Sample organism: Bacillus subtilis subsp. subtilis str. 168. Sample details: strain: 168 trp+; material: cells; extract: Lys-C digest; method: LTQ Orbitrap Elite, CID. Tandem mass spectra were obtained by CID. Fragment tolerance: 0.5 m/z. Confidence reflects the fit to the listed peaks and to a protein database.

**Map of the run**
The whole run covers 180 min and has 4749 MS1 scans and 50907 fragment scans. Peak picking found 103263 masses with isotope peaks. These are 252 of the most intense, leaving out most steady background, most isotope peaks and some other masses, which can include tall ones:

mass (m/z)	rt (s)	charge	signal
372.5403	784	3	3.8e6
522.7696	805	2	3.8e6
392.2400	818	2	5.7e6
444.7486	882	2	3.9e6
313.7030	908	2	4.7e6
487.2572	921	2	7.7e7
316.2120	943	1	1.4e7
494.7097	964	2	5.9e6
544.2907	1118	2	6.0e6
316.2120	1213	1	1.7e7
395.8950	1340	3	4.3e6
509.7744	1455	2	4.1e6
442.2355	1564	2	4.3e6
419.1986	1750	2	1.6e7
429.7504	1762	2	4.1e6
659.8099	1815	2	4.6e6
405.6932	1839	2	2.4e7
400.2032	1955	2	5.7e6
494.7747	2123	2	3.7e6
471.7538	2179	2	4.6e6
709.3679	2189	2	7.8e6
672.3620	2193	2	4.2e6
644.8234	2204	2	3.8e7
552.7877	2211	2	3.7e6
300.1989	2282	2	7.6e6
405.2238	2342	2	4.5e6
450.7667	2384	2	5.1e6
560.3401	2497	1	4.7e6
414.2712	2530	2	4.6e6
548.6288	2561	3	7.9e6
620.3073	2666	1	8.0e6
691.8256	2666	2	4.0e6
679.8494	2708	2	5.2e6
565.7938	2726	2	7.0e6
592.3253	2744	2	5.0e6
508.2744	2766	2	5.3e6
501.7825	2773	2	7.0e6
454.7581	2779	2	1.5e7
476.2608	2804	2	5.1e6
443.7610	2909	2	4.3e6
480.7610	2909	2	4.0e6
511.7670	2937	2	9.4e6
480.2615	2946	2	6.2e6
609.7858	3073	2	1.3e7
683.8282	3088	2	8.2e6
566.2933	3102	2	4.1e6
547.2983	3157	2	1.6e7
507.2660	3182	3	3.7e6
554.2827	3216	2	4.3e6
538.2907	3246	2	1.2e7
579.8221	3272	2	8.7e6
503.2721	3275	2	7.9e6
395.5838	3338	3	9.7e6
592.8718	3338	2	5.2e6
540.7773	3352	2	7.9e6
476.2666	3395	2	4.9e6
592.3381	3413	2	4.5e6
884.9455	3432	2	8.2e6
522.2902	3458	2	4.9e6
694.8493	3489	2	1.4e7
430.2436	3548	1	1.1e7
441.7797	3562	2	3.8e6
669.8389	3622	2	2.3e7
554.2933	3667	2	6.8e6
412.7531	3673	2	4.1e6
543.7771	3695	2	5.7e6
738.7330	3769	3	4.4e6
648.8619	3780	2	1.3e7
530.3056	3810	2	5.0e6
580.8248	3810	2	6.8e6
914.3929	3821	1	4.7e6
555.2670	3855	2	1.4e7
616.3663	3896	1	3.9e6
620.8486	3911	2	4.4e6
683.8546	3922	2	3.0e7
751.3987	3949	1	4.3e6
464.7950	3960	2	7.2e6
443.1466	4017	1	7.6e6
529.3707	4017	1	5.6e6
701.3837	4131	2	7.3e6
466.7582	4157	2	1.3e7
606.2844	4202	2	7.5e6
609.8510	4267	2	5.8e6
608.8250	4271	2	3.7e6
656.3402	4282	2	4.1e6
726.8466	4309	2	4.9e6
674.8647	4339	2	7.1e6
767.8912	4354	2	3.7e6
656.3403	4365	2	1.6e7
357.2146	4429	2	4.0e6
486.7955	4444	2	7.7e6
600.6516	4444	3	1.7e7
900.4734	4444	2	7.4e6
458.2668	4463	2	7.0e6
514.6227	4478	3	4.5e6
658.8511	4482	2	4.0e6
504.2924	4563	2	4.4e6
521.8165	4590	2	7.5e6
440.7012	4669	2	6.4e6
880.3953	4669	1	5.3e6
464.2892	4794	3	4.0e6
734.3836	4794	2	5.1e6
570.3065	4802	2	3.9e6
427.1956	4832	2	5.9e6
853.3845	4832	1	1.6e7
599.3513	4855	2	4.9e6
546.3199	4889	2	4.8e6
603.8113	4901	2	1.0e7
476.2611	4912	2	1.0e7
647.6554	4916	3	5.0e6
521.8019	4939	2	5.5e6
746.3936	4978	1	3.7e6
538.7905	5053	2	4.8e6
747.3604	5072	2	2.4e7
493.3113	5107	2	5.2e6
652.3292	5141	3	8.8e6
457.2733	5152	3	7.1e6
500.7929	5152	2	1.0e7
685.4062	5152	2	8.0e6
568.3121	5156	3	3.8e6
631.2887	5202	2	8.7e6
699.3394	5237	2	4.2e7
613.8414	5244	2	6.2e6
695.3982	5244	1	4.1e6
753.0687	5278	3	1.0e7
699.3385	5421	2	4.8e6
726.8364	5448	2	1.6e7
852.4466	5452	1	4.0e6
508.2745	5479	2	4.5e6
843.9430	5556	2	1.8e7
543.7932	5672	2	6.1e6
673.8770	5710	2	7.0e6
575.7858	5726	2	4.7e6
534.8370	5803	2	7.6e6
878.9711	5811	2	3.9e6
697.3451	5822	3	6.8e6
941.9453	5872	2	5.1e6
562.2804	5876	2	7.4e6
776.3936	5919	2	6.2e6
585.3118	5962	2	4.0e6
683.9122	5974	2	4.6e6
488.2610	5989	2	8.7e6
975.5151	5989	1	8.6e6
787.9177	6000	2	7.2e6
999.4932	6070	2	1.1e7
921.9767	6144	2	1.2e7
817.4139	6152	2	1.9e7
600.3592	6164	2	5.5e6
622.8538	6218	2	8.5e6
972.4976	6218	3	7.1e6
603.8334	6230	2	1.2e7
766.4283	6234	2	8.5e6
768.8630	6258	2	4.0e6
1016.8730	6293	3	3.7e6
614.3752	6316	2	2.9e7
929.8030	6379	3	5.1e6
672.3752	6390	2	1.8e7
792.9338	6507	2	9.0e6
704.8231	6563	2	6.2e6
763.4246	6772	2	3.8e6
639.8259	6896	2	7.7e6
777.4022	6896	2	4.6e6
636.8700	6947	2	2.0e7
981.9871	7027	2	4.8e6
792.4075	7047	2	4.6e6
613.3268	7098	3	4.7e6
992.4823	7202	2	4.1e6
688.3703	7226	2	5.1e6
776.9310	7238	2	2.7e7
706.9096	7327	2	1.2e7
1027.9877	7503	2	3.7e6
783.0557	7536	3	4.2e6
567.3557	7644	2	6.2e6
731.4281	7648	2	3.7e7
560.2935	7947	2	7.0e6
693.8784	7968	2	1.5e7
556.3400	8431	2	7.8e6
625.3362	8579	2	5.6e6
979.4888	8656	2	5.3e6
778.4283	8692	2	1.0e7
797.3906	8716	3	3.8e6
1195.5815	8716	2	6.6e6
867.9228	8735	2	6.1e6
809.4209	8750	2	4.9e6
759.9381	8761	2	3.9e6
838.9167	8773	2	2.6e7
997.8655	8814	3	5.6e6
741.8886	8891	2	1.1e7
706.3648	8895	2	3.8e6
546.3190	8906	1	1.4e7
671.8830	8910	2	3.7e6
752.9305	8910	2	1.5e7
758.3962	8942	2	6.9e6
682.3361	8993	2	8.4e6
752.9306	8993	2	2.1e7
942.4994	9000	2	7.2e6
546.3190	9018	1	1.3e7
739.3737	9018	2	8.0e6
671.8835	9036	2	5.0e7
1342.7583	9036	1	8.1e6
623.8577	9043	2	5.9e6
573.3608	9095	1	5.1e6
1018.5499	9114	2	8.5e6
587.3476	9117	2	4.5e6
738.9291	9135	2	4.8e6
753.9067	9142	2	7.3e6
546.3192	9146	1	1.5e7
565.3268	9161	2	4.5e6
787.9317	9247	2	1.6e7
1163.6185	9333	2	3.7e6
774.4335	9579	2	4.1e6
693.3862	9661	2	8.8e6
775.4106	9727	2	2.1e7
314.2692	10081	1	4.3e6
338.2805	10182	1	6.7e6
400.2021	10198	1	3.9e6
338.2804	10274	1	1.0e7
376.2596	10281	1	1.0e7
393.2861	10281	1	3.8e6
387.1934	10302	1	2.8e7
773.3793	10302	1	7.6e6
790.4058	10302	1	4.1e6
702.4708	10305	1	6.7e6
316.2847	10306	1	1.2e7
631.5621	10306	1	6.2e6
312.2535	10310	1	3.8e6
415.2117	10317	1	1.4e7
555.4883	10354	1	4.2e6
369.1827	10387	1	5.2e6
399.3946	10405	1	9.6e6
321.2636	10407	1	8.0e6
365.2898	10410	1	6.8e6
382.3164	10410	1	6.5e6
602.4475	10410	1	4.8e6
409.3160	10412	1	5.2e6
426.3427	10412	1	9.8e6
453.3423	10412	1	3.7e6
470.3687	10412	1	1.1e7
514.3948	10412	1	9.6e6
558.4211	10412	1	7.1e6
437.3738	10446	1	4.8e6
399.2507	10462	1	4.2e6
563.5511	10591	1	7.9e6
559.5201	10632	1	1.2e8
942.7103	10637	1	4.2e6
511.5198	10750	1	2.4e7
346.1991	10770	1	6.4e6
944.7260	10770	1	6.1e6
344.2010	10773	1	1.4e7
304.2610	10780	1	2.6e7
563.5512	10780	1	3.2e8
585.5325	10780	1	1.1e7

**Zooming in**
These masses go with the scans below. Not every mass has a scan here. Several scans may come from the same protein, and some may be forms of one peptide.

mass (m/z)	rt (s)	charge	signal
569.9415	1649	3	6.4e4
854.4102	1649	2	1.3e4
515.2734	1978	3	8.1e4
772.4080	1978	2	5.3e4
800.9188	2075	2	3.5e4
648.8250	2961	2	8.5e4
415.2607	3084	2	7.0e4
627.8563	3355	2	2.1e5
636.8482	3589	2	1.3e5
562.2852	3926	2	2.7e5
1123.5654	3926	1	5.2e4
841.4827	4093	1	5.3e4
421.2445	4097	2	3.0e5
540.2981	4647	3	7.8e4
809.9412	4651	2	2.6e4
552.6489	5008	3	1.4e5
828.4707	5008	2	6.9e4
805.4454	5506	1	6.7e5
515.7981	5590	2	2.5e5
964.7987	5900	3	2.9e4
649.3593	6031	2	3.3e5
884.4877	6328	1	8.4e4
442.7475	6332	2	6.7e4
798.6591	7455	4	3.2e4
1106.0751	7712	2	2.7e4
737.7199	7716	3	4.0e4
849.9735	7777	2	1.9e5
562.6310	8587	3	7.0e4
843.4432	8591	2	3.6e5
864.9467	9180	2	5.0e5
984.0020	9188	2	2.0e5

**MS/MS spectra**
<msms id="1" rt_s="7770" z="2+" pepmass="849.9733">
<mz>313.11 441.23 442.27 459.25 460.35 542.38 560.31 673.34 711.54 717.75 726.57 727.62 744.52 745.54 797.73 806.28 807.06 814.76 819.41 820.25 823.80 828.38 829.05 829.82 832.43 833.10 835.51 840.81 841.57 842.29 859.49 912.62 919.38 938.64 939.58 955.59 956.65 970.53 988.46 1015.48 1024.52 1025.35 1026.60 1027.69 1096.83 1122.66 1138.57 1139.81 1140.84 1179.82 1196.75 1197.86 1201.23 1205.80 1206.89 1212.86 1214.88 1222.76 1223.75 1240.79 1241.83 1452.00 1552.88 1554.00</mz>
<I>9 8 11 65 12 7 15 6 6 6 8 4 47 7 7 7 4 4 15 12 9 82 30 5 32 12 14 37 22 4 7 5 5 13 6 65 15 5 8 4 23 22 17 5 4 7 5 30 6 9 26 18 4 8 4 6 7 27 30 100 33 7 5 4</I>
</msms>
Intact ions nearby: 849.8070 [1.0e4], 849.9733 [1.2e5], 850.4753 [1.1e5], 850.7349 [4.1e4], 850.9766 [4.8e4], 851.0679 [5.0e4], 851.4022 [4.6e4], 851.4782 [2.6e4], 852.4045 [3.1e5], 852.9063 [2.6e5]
Identified fragments: [(441.23, "y4-H2O"), (442.27, "y4-NH3"), (459.25, "y4"), (460.35, "y4 13C"), (560.31, "y5"), (673.34, "y6"), (711.54, "b6"), (744.52, "y7"), (745.54, "y7 13C"), (840.81, "precursor-H2O++"), (859.49, "y8"), (938.64, "b8-NH3"), (939.58, "b8-NH3 13C"), (955.59, "b8"), (956.65, "b8 13C"), (970.53, "y9-H2O"), (988.46, "y9"), (1026.60, "b9"), (1027.69, "b9 13C"), (1122.66, "b10-NH3"), (1139.81, "b10"), (1140.84, "b10 13C"), (1196.75, "y11-H2O"), (1197.86, "y11-H2O 13C"), (1212.86, "a11"), (1214.88, "y11"), (1222.76, "b11-H2O"), (1223.75, "b11-NH3"), (1240.79, "b11"), (1241.83, "b11 13C"), (1452.00, "b13"), (1552.88, "b14"), (1554.00, "b14 13C")]
Top candidate: [Carbamyl]-LTARLIEDALTPNTK
Posterior probability: 80%
Not ruled out: none in contention
Source protein: Probable N-acetyl-LL-diaminopimelate aminotransferase (dapX, P16524), if the peptide is right

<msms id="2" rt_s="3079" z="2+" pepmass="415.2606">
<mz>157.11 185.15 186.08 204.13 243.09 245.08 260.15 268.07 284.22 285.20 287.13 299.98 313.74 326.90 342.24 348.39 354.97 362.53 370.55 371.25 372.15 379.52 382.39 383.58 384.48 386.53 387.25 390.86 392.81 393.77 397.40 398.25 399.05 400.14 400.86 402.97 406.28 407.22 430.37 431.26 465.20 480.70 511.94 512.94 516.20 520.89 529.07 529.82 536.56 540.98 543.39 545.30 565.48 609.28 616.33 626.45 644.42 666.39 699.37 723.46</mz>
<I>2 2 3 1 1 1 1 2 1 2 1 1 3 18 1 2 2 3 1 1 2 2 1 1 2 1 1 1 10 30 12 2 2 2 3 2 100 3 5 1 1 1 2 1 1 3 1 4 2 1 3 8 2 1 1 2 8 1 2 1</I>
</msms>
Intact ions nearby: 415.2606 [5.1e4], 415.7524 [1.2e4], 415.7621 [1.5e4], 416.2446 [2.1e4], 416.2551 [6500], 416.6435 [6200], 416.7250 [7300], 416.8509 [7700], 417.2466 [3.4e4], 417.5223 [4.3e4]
Identified fragments: [(186.08, "y2-H2O"), (313.74, "b5++"), (406.28, "precursor-H2O++"), (430.37, "y4"), (431.26, "y4 13C"), (545.30, "y5")]
Top candidate: [Carbamyl]-LKDLIGK
Posterior probability: 85%
Not ruled out: none in contention
Source protein: Probable phosphate butyryltransferase (yqiS, P54530)

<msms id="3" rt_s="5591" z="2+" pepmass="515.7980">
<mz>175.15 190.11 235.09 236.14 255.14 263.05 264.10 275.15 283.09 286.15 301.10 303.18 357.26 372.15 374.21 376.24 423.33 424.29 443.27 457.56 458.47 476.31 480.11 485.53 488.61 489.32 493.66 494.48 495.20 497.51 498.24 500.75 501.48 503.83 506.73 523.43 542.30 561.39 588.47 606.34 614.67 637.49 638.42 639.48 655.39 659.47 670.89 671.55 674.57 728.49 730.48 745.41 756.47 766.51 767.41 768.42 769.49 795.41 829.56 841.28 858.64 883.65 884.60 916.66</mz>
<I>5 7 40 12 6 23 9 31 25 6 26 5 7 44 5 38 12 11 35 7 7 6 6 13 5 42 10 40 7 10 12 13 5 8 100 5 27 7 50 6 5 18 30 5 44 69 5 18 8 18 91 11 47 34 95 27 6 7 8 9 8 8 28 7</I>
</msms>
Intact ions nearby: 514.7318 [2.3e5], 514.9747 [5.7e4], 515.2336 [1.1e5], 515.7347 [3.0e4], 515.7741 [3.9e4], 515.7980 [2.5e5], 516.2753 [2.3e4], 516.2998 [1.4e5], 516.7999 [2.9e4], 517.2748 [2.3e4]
Identified fragments: [(275.15, "y3"), (283.09, "b3-H2O"), (301.10, "b3"), (372.15, "b4"), (376.24, "y4"), (443.27, "b5"), (489.32, "y5"), (506.73, "precursor-H2O++"), (542.30, "b6"), (588.47, "y6"), (637.49, "b7-H2O"), (655.39, "b7"), (659.47, "y7"), (728.49, "a8"), (730.48, "y8"), (756.47, "b8"), (795.41, "b9-H2O"), (829.56, "y9"), (884.60, "b10"), (916.66, "y10")]
Top candidate: [Carbamyl]-ASVAAVITGAK
Posterior probability: 90%
Not ruled out: none in contention
Source protein: Probable phosphate butyryltransferase (yqiS, P54530)

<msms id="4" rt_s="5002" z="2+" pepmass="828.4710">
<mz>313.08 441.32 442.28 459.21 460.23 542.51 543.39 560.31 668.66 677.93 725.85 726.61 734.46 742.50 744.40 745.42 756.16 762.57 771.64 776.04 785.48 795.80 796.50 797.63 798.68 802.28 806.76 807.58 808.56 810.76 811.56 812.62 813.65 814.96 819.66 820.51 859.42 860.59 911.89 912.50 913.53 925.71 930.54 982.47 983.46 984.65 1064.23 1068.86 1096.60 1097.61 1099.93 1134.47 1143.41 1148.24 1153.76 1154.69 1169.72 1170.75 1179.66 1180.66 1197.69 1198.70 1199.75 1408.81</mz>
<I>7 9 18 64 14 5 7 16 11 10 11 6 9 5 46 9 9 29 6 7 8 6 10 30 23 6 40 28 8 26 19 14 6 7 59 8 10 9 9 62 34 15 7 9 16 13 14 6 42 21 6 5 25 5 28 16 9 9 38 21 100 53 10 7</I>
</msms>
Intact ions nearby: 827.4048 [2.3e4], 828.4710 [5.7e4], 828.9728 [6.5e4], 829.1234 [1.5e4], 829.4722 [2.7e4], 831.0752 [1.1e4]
Identified fragments: [(441.32, "y4-H2O"), (442.28, "b4"), (459.21, "y4"), (460.23, "y4 13C"), (543.39, "y5-NH3"), (560.31, "y5"), (744.40, "y7"), (745.42, "y7 13C"), (797.63, "b7"), (819.66, "precursor-H2O++"), (859.42, "y8"), (912.50, "b8"), (913.53, "b8 13C"), (983.46, "b9"), (1096.60, "b10"), (1097.61, "b10 13C"), (1169.72, "a11"), (1179.66, "b11-H2O"), (1197.69, "b11"), (1198.70, "b11 13C"), (1408.81, "b13")]
Top candidate: LTARLIEDALTPNTK
Posterior probability: 99%
Not ruled out: none in contention
Source protein: Probable N-acetyl-LL-diaminopimelate aminotransferase (dapX, P16524)

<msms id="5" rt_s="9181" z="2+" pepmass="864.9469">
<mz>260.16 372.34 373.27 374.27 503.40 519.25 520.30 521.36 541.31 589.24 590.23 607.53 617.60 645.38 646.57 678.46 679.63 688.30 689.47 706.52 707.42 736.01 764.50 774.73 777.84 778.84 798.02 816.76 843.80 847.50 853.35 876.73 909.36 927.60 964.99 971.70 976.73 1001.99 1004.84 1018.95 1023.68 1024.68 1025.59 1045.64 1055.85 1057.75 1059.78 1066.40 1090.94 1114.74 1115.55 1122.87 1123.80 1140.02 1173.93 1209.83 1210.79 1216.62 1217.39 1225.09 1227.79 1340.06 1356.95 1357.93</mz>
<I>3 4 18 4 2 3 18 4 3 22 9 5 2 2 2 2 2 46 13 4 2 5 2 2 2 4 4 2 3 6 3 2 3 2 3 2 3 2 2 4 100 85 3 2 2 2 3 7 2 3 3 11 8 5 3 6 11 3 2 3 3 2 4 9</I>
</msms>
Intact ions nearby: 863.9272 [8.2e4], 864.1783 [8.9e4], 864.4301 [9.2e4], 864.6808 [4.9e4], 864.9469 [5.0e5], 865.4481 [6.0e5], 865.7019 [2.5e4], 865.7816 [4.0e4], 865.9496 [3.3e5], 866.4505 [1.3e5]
Identified fragments: [(260.16, "b2"), (373.27, "b3"), (503.40, "y4"), (520.30, "b4"), (521.36, "b4 13C"), (589.24, "b5-H2O"), (590.23, "b5-H2O 13C"), (607.53, "b5"), (688.30, "b6-H2O"), (689.47, "b6-H2O 13C"), (706.52, "b6"), (707.42, "b6 13C"), (1023.68, "y8"), (1122.87, "y9"), (1123.80, "y9 13C"), (1209.83, "y10"), (1356.95, "y11")]
Top candidate: [Carbamyl]-SELFSVPYFIENLK
Posterior probability: 90%
Not ruled out: none in contention
Source protein: Uncharacterized protein YvfG (yvfG, P71066)

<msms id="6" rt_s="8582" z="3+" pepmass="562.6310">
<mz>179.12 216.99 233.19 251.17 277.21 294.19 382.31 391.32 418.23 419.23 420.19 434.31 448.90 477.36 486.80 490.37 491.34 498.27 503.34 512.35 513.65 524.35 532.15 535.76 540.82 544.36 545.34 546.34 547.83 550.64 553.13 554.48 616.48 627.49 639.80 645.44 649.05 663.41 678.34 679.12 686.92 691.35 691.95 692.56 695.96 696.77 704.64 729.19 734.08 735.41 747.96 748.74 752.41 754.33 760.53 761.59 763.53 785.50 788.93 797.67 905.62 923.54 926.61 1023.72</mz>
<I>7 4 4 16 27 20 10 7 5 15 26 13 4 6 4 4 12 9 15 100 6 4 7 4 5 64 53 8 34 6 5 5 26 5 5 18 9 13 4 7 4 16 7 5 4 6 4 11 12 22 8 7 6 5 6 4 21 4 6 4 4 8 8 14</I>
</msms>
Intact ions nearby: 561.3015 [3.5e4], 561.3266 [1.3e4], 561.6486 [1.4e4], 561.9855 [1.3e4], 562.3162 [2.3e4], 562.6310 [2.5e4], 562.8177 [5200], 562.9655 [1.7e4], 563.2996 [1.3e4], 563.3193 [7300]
Against scan 5, the neutral mass is about 43.01 Da lighter. Recurring here: scan 5's y4 and y8. Moved by the same mass: scan 5's b4 to 477.36, b6 to 663.41.
Identified fragments: [(382.31, "y6++"), (477.36, "b4"), (503.34, "y4"), (512.35, "y8++"), (616.48, "y5"), (645.44, "b6-H2O"), (663.41, "b6"), (679.12, "y11++"), (735.41, "y12++"), (760.53, "b7"), (763.53, "y6"), (923.54, "b8"), (926.61, "y7"), (1023.72, "y8")]
Top candidate: SELFSVPYFIENLK
Posterior probability: 99%
Not ruled out: none in contention
Source protein: Uncharacterized protein YvfG (yvfG, P71066)

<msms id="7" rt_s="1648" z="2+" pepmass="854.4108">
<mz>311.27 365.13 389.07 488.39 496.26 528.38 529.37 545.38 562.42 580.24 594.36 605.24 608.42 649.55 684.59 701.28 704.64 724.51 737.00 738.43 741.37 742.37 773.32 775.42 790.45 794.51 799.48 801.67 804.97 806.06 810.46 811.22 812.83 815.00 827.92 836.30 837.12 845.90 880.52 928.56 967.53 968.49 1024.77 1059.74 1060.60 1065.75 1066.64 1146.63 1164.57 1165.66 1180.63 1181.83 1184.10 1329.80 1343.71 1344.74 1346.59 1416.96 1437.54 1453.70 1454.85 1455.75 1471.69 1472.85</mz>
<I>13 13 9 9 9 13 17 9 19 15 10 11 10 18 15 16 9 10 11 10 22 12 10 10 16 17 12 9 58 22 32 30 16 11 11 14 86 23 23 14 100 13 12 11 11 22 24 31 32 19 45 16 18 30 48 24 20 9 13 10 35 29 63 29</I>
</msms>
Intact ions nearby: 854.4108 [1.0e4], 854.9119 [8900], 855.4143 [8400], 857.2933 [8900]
Identified fragments: [(365.13, "b3"), (528.38, "b4"), (545.38, "y5-NH3"), (562.42, "y5"), (649.55, "y6"), (724.51, "b6-NH3"), (741.37, "b6"), (742.37, "b6 13C"), (804.97, "y14++"), (810.46, "b7-H2O"), (880.52, "y8"), (967.53, "y9"), (968.49, "y9 13C"), (1066.64, "y10"), (1146.63, "b10"), (1180.63, "y11"), (1181.83, "y11 13C"), (1343.71, "y12"), (1344.74, "y12 13C"), (1346.59, "b12"), (1471.69, "y13"), (1472.85, "y13 13C")]
Top candidate: VHQYNVSC[Carbamidomethyl]ASSISQK
Posterior probability: 99%
Not ruled out: none in contention
Source protein: Probable N-acetyl-LL-diaminopimelate aminotransferase (dapX, P16524)

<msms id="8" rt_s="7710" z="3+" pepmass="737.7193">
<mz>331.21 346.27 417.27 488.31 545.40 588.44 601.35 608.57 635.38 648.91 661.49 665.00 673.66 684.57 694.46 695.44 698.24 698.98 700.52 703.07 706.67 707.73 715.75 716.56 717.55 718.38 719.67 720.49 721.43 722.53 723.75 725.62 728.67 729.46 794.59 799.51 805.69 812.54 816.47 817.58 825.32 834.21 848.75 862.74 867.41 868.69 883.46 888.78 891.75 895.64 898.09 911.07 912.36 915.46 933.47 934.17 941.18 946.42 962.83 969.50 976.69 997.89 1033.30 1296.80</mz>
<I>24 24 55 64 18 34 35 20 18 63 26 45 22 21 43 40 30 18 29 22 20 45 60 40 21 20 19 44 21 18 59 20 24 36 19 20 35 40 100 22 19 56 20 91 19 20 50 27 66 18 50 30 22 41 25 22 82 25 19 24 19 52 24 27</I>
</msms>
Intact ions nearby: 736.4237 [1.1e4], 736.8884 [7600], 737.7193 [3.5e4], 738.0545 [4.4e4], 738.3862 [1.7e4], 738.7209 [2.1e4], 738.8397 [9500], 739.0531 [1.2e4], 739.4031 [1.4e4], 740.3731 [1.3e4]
Identified fragments: [(331.21, "b3"), (346.27, "y3"), (417.27, "y4"), (488.31, "y5"), (545.40, "b5"), (601.35, "y6"), (608.57, "y12++"), (648.91, "b13++"), (665.00, "y13++"), (698.24, "b14++"), (700.52, "y14++"), (729.46, "y7"), (805.69, "y16++"), (812.54, "b8"), (816.47, "y8"), (817.58, "y8 13C"), (834.21, "y17++"), (862.74, "b17++"), (883.46, "b9"), (891.75, "y18++"), (898.09, "b18++"), (915.46, "y9"), (933.47, "b19++"), (941.18, "y19++"), (997.89, "y20++"), (1033.30, "b21++")]
Top candidate: GC[Carbamidomethyl]IVDGPLALDNAVSQIAAAQK
Posterior probability: 99%
Not ruled out: none in contention
Source protein: Probable phosphate butyryltransferase (yqiS, P54530)

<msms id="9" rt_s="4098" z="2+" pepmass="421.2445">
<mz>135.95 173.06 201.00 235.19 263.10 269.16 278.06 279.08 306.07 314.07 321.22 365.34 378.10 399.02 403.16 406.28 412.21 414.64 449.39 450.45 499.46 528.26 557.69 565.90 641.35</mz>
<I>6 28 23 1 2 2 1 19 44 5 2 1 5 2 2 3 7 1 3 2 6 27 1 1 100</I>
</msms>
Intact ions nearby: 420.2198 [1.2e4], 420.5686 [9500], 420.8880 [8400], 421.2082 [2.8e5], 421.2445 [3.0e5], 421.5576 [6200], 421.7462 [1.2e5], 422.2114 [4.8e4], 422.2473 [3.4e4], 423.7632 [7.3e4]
Identified fragments: [(135.95, "Imm-Y"), (173.06, "a2"), (201.00, "b2"), (314.07, "b3"), (321.22, "y5++"), (412.21, "precursor-H2O++"), (449.39, "a4"), (528.26, "y4"), (641.35, "y5")]
Top candidate: SLIYFAK
Posterior probability: 99%
Not ruled out: none in contention
Source protein: Probable phosphate butyryltransferase (yqiS, P54530)

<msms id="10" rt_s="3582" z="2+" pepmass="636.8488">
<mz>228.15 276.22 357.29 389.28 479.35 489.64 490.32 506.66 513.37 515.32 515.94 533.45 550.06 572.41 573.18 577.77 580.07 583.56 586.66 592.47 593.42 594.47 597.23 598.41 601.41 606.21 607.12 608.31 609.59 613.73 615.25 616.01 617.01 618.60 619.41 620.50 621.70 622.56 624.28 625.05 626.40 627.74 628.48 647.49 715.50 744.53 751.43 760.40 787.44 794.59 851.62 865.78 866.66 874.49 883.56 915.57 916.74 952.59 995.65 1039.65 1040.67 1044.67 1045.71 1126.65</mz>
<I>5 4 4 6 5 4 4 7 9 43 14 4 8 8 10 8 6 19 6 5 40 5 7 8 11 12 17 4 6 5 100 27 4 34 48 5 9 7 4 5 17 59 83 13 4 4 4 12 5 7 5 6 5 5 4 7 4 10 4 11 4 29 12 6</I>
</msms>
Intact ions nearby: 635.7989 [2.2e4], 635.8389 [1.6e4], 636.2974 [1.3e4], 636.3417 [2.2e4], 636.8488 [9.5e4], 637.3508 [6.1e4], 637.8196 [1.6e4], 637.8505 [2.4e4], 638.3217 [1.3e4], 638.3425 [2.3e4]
Identified fragments: [(357.29, "b3"), (479.35, "y5"), (513.37, "b4"), (515.32, "y10++"), (580.07, "y11++"), (598.41, "a5"), (626.40, "b5"), (627.74, "precursor-H2O++"), (647.49, "y7"), (760.40, "y8"), (794.59, "b7"), (851.62, "b8"), (952.59, "b9"), (1039.65, "b10"), (1040.67, "b10 13C"), (1126.65, "b11")]
Top candidate: [Carbamyl]-AELRLPAGTSSK
Posterior probability: 70%
Not ruled out: none in contention
Source protein: Uncharacterized protein YxbC (yxbC, P46327), if the peptide is right

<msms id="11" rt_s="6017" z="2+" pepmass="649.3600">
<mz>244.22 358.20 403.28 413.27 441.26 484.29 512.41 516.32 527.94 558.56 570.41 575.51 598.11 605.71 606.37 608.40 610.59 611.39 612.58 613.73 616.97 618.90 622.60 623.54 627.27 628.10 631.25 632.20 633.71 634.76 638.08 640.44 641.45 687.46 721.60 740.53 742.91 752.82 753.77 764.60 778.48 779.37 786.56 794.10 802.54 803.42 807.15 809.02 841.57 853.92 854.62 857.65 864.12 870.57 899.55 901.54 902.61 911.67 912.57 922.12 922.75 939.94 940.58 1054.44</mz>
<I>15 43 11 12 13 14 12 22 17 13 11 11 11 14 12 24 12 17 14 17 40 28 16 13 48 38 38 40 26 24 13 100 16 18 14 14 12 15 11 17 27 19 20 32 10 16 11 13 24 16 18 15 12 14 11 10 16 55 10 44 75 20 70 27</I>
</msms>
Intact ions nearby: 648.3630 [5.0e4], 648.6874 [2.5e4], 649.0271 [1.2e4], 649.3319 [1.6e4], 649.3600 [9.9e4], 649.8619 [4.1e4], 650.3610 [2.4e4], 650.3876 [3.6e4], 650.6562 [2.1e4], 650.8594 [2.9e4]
Identified fragments: [(244.22, "y2"), (358.20, "y3"), (413.27, "a5"), (441.26, "b5"), (512.41, "b6"), (558.56, "y5"), (611.39, "b7"), (640.44, "precursor-H2O++"), (687.46, "y6"), (740.53, "b8"), (786.56, "y7"), (841.57, "b9"), (857.65, "y8"), (940.58, "b10"), (1054.44, "b11")]
Top candidate: [Carbamyl]-AAALAAVETVNPK
Posterior probability: 75%
Not ruled out: none in contention
Source protein: Probable phosphate butyryltransferase (yqiS, P54530), if the peptide is right

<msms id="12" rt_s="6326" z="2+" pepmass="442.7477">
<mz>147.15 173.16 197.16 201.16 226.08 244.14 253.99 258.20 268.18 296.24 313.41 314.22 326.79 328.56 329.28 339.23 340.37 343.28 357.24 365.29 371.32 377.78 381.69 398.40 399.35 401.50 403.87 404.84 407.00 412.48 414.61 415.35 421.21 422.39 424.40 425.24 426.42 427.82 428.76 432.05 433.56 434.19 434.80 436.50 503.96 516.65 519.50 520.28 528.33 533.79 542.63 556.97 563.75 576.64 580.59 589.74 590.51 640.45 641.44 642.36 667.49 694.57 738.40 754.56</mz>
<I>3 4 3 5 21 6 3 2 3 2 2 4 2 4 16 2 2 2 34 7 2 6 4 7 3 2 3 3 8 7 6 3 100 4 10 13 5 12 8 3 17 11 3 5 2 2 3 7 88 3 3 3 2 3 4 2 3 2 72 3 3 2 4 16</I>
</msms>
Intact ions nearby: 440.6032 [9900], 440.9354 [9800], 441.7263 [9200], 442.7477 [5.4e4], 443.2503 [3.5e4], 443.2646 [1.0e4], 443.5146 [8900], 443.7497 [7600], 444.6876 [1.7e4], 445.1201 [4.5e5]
Compared with scan 9, this peptide measures about 43.01 Da heavier. Shared peaks include scan 9's y4 and y5. Shifted by that mass: that scan's b2 to 244.14, b3 to 357.24.
Identified fragments: [(147.15, "y1"), (201.16, "y2-NH3"), (226.08, "b2-H2O"), (244.14, "b2"), (329.28, "a3"), (339.23, "b3-H2O"), (357.24, "b3"), (365.29, "y3"), (433.56, "precursor-H2O++"), (520.28, "b4"), (528.33, "y4"), (641.44, "y5"), (642.36, "y5 13C"), (738.40, "b6"), (754.56, "y6")]
Top candidate: [Carbamyl]-SLIYFAK
Posterior probability: 85%
Not ruled out: none in contention
Source protein: Probable phosphate butyryltransferase (yqiS, P54530)

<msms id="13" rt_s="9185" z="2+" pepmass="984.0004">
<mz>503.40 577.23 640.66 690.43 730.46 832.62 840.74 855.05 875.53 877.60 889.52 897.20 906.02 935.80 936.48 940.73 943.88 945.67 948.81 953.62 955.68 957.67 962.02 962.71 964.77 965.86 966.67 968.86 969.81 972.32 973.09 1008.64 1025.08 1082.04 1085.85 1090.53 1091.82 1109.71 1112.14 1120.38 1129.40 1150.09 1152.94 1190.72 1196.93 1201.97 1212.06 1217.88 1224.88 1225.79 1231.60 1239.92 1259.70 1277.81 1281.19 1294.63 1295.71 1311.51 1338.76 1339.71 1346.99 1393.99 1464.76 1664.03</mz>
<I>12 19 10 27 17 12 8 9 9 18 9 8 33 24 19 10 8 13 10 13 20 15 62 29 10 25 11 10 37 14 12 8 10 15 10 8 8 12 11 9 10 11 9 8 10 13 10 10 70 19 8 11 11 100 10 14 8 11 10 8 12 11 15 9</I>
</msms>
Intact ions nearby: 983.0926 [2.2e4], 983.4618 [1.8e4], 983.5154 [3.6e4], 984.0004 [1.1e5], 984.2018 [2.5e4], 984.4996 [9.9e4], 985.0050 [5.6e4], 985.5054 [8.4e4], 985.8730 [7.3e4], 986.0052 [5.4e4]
Identified fragments: [(503.40, "y4"), (577.23, "b5"), (690.43, "b6"), (730.46, "y7"), (832.62, "y16++"), (840.74, "b8-H2O"), (877.60, "y8"), (906.02, "y17++"), (1008.64, "y9"), (1090.53, "b10"), (1109.71, "y10"), (1259.70, "y12-H2O"), (1277.81, "y12"), (1294.63, "b12"), (1295.71, "b12 13C"), (1464.76, "b14"), (1664.03, "y16")]
Top candidate: [Carbamyl]-IFSEGLPATMFGVADIQK
Posterior probability: 90%
Not ruled out: none in contention
Source protein: Uncharacterized protein YurT (yurT, O32161)

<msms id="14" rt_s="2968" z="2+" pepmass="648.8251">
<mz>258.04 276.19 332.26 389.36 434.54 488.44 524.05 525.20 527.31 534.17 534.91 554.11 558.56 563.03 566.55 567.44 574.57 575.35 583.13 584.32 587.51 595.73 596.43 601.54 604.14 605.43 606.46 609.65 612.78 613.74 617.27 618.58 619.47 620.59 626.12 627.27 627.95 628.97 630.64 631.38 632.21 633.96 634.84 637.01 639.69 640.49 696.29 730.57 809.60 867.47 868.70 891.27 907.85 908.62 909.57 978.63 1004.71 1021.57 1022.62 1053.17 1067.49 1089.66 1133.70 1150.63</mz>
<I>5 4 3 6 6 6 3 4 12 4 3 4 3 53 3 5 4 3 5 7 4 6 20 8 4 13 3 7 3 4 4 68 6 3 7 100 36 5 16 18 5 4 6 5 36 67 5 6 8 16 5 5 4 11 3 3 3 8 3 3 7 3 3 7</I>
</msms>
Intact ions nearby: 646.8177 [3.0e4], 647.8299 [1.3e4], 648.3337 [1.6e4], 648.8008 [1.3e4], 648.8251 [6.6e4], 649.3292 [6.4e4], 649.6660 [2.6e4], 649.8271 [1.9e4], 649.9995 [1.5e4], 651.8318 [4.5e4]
Identified fragments: [(276.19, "y2"), (389.36, "y3"), (488.44, "y4"), (527.31, "y9++"), (563.03, "y10++"), (567.44, "b5"), (601.54, "y5"), (639.69, "precursor-H2O++"), (696.29, "b6"), (730.57, "y6"), (809.60, "b7"), (867.47, "y7"), (908.62, "b8"), (909.57, "b8 13C"), (978.63, "y8-H2O"), (1021.57, "b9"), (1022.62, "b9 13C"), (1150.63, "b10")]
Top candidate: [Carbamyl]-EAGEHEIVIEK
Posterior probability: 85%
Not ruled out: none in contention
Source protein: IMPACT family member YvyE (yvyE, P32437)

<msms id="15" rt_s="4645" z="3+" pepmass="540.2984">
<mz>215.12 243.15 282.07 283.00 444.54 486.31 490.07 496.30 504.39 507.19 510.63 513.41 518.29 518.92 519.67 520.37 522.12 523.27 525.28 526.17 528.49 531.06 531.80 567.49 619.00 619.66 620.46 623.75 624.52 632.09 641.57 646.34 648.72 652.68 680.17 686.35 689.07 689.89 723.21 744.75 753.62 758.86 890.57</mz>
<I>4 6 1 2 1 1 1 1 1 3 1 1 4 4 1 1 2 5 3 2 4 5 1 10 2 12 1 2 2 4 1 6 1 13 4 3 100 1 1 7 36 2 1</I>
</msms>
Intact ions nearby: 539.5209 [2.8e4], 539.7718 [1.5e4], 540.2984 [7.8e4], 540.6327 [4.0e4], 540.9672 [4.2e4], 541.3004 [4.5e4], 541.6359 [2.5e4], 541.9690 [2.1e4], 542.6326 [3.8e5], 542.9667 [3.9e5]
Identified fragments: [(215.12, "a2"), (567.49, "y9++"), (632.09, "y10++"), (689.07, "y11++"), (753.62, "y12++")]
Top candidate: IENELRESQFLLK
Posterior probability: 99%
Not ruled out: none in contention
Source protein: IMPACT family member YvyE (yvyE, P32437)

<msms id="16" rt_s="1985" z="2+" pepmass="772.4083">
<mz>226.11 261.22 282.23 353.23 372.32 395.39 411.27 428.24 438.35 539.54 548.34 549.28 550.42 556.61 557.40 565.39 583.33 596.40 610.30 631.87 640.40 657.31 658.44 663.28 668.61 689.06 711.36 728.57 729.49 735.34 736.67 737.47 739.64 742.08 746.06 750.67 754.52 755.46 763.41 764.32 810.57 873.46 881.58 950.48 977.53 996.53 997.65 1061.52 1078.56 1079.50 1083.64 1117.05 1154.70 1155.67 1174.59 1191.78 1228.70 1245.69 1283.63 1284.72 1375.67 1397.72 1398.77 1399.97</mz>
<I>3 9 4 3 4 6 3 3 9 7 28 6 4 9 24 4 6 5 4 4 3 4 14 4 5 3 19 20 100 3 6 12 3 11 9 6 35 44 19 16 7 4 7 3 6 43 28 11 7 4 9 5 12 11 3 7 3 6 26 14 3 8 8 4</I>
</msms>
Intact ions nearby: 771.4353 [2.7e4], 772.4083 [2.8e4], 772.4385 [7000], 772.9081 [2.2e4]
Identified fragments: [(261.22, "y2"), (282.23, "b3"), (353.23, "b4"), (372.32, "y3-H2O"), (438.35, "a5"), (548.34, "y5"), (549.28, "y5 13C"), (596.40, "y11++"), (631.87, "y12++"), (663.28, "y6"), (763.41, "precursor-H2O++"), (810.57, "b8"), (873.46, "y8-NH3"), (881.58, "b9"), (977.53, "y9"), (996.53, "b10"), (997.65, "b10 13C"), (1061.52, "y10-NH3"), (1078.56, "y10"), (1079.50, "y10 13C"), (1083.64, "b11"), (1154.70, "b12"), (1155.67, "b12 13C"), (1174.59, "y11-NH3"), (1191.78, "y11"), (1245.69, "y12-NH3"), (1283.63, "b13"), (1284.72, "b13 13C"), (1397.72, "b14"), (1398.77, "b14 13C")]
Top candidate: APIALTSRADSAENK
Posterior probability: 99%
Not ruled out: none in contention
Source protein: Probable phosphate butyryltransferase (yqiS, P54530)

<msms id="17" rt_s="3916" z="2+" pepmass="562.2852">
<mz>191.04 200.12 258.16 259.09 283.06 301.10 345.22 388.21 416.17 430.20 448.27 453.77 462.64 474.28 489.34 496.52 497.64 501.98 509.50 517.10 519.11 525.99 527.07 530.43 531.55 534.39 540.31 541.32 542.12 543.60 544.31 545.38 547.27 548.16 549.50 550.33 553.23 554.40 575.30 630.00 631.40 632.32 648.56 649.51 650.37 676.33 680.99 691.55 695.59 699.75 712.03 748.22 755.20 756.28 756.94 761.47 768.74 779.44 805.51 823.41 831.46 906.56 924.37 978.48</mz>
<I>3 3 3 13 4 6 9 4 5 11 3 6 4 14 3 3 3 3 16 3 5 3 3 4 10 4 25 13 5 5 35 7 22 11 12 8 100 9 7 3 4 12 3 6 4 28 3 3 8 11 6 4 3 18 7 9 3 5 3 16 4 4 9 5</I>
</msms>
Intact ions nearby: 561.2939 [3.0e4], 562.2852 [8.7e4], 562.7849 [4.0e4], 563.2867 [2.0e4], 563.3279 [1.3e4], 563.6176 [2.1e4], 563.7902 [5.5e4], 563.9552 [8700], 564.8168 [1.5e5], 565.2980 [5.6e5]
Identified fragments: [(200.12, "b2"), (283.06, "b3-H2O"), (301.10, "b3"), (345.22, "y3"), (430.20, "b4-H2O"), (448.27, "b4"), (474.28, "y4"), (553.23, "precursor-H2O++"), (575.30, "y5"), (632.32, "b6-H2O"), (676.33, "y6"), (779.44, "b7"), (823.41, "y7"), (906.56, "y8-H2O"), (924.37, "y8")]
Top candidate: [Carbamyl]-GVTFTTEPTK
Posterior probability: 85%
Not ruled out: none in contention
Source protein: Uncharacterized protein YurT (yurT, O32161)

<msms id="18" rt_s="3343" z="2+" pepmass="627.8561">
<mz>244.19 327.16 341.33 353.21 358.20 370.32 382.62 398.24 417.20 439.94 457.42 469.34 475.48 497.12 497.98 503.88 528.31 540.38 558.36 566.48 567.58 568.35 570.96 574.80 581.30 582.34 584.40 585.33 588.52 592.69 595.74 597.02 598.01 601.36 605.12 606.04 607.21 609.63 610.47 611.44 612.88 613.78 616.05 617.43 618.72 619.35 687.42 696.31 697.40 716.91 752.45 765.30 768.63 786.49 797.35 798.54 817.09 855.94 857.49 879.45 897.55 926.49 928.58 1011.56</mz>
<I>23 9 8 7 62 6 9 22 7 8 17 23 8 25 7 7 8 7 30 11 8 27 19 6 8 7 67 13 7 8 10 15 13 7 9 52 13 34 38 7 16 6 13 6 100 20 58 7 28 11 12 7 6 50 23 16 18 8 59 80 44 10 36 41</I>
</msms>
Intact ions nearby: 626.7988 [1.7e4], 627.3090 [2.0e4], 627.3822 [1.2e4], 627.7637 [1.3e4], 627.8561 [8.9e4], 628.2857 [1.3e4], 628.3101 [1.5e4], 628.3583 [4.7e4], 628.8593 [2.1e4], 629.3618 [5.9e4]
Identified fragments: [(244.19, "y2"), (327.16, "b4"), (341.33, "y3-NH3"), (358.20, "y3"), (370.32, "a5"), (398.24, "b5"), (457.42, "y4"), (469.34, "b6"), (558.36, "y5"), (568.35, "b7"), (618.72, "precursor-H2O++"), (687.42, "y6"), (697.40, "b8"), (786.49, "y7"), (857.49, "y8"), (897.55, "b10"), (928.58, "y9"), (1011.56, "b11")]
Top candidate: AAALAAVETVNPK
Posterior probability: 99%
Not ruled out: none in contention
Source protein: Probable phosphate butyryltransferase (yqiS, P54530)

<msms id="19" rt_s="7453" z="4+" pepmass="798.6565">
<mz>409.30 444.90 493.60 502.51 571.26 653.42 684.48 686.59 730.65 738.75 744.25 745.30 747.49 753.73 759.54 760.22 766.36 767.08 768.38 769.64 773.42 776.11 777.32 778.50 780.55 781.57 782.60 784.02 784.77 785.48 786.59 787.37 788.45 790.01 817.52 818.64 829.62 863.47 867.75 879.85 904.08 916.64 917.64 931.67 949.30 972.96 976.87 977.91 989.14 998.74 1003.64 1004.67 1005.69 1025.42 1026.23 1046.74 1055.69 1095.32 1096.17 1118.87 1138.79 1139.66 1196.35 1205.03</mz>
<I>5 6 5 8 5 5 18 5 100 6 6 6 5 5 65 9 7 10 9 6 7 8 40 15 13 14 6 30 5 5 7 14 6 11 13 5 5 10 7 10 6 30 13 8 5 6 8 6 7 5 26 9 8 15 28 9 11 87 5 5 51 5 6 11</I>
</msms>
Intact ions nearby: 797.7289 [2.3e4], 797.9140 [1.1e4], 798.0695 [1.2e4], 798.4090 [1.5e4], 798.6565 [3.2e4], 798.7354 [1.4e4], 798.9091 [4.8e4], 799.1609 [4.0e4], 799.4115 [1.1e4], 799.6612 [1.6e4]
Identified fragments: [(409.30, "b6++"), (730.65, "y20+++"), (759.54, "y21+++"), (766.36, "y7"), (781.57, "y14++"), (787.37, "b13++"), (817.52, "b6"), (818.64, "b6 13C"), (863.47, "y8"), (867.75, "y16++"), (916.64, "b7"), (917.64, "b7 13C"), (989.14, "y18++"), (1003.64, "b8"), (1004.67, "b8 13C"), (1046.74, "y19++"), (1095.32, "y20++"), (1138.79, "y21++")]
Top candidate: FRWITLVSPDDQDGTELLLEPNEHPAAK
Posterior probability: 99%
Not ruled out: none in contention
Source protein: Uncharacterized protein YurT (yurT, O32161)

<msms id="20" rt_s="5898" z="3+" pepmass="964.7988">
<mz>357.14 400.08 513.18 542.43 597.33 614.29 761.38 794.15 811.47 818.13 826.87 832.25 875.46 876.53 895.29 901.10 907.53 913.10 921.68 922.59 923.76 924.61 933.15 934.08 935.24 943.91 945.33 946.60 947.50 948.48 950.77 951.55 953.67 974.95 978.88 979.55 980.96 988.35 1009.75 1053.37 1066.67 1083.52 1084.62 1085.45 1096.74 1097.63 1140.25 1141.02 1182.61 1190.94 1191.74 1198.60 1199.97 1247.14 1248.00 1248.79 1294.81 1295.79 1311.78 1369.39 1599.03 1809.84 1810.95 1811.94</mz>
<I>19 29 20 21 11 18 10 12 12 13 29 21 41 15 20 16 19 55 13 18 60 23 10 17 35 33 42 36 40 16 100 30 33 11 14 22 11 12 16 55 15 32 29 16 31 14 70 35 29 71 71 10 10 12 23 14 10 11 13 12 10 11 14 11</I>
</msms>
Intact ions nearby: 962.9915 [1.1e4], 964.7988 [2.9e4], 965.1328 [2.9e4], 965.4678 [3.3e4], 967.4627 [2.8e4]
Identified fragments: [(400.08, "b3"), (513.18, "b4"), (542.43, "y10++"), (597.33, "b5-NH3 or y16+++"), (614.29, "b5"), (761.38, "y7"), (794.15, "y22+++"), (826.87, "y15++"), (875.46, "y8"), (876.53, "y8 13C"), (895.29, "y16++"), (913.10, "y25+++"), (923.76, "y17++"), (946.60, "y9"), (1009.75, "b18++"), (1053.37, "y19++"), (1066.67, "b19++"), (1083.52, "y10"), (1096.74, "y20++"), (1140.25, "y21++"), (1182.61, "y11"), (1190.94, "y22++"), (1247.14, "y23++"), (1294.81, "b23++"), (1295.79, "y12"), (1311.78, "y24++"), (1809.84, "b16"), (1810.95, "b16 13C")]
Top candidate: [Carbamyl]-LNELTSSMQGHQVEIVHANTPEESAK
Posterior probability: 85%
Not ruled out: none in contention
Source protein: Probable phosphate butyryltransferase (yqiS, P54530)

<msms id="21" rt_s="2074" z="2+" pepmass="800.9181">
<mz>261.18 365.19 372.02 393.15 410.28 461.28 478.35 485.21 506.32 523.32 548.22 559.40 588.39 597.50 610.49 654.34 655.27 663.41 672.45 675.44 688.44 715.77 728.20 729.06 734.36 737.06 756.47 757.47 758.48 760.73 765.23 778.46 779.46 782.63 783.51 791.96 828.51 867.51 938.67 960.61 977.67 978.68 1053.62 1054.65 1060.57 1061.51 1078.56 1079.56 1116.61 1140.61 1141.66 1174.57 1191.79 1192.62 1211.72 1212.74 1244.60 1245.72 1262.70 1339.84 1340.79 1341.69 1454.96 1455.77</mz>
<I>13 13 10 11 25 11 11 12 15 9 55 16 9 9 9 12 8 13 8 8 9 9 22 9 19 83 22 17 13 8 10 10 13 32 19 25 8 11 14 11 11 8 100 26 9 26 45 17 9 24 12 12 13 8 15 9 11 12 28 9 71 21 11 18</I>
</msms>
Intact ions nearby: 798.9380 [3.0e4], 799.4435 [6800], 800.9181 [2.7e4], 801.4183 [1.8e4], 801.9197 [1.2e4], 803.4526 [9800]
Against scan 16, this peptide measures about 57.02 Da heavier. Recurring here: that scan's y2, y5, y6 and y10. Moved by the same mass: scan 16's b4 to 410.28, b8 to 867.51, b9 to 938.67, b10 to 1053.62, b11 to 1140.61.
Identified fragments: [(261.18, "y2"), (410.28, "b4"), (461.28, "y4"), (523.32, "b5"), (548.22, "y5"), (663.41, "y6"), (688.44, "y13++"), (734.36, "y7"), (737.06, "y14++"), (791.96, "precursor-H2O++"), (867.51, "b8"), (938.67, "b9"), (1053.62, "b10"), (1054.65, "b10 13C"), (1060.57, "y10-H2O"), (1061.51, "y10-NH3"), (1078.56, "y10"), (1079.56, "y10 13C"), (1140.61, "b11"), (1141.66, "b11 13C"), (1174.57, "y11-NH3"), (1211.72, "b12"), (1212.74, "b12 13C"), (1262.70, "y12"), (1340.79, "b13"), (1341.69, "b13 13C"), (1455.77, "y14-NH3")]
Top candidate: [Carbamidomethyl]-APIALTSRADSAENK
Posterior probability: 75%
Not ruled out: none in contention
Source protein: Probable phosphate butyryltransferase (yqiS, P54530), if the peptide is right

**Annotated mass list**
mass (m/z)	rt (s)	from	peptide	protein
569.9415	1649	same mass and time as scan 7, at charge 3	VHQYNVSC[Carbamidomethyl]ASSISQK	dapX
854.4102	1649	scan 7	VHQYNVSC[Carbamidomethyl]ASSISQK	dapX
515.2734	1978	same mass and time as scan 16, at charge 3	APIALTSRADSAENK	yqiS
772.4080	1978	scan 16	APIALTSRADSAENK	yqiS
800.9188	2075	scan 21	[Carbamidomethyl]-APIALTSRADSAENK (uncertain)	yqiS, if the peptide is right
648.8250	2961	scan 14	[Carbamyl]-EAGEHEIVIEK	yvyE
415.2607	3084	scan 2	[Carbamyl]-LKDLIGK	yqiS
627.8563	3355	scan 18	AAALAAVETVNPK	yqiS
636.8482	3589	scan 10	[Carbamyl]-AELRLPAGTSSK (uncertain)	yxbC, if the peptide is right
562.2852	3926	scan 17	[Carbamyl]-GVTFTTEPTK	yurT
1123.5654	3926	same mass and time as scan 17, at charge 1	[Carbamyl]-GVTFTTEPTK	yurT
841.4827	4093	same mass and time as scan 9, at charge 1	SLIYFAK	yqiS
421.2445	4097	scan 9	SLIYFAK	yqiS
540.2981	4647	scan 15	IENELRESQFLLK	yvyE
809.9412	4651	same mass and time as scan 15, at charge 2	IENELRESQFLLK	yvyE
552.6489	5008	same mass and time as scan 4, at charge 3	LTARLIEDALTPNTK	dapX
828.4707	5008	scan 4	LTARLIEDALTPNTK	dapX
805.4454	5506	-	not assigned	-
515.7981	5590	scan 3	[Carbamyl]-ASVAAVITGAK	yqiS
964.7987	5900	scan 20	[Carbamyl]-LNELTSSMQGHQVEIVHANTPEESAK	yqiS
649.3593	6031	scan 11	[Carbamyl]-AAALAAVETVNPK (uncertain)	yqiS, if the peptide is right
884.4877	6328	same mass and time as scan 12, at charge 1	[Carbamyl]-SLIYFAK	yqiS
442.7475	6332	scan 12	[Carbamyl]-SLIYFAK	yqiS
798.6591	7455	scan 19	FRWITLVSPDDQDGTELLLEPNEHPAAK	yurT
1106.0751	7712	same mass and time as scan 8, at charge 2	GC[Carbamidomethyl]IVDGPLALDNAVSQIAAAQK	yqiS
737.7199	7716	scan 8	GC[Carbamidomethyl]IVDGPLALDNAVSQIAAAQK	yqiS
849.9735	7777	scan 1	[Carbamyl]-LTARLIEDALTPNTK (uncertain)	dapX, if the peptide is right
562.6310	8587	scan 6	SELFSVPYFIENLK	yvfG
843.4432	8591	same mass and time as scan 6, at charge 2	SELFSVPYFIENLK	yvfG
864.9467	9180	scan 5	[Carbamyl]-SELFSVPYFIENLK	yvfG
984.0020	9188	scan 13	[Carbamyl]-IFSEGLPATMFGVADIQK	yurT

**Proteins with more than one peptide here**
- Scans 2, 3, 8, 9, 12, 16, 18 and 20: 7 peptides of Probable phosphate butyryltransferase (yqiS, P54530). These scans cover residues 3-9, 52-77, 170-182, 203-224 and 251-283 of its 299 residues. Scans 11 and 21 may belong here too.
- Scans 4 and 7: 2 peptides of Probable N-acetyl-LL-diaminopimelate aminotransferase (dapX, P16524). These scans cover residues 149-163 and 256-270 of its 393 residues. Scan 1 may belong here too.
- Scans 13, 17 and 19: 3 peptides of Uncharacterized protein YurT (yurT, O32161). These scans cover residues 37-64, 70-87 and 96-105 of its 127 residues.
- Scans 14 and 15: 2 peptides of IMPACT family member YvyE (yvyE, P32437). These scans cover residues 10-20 and 150-162 of its 217 residues.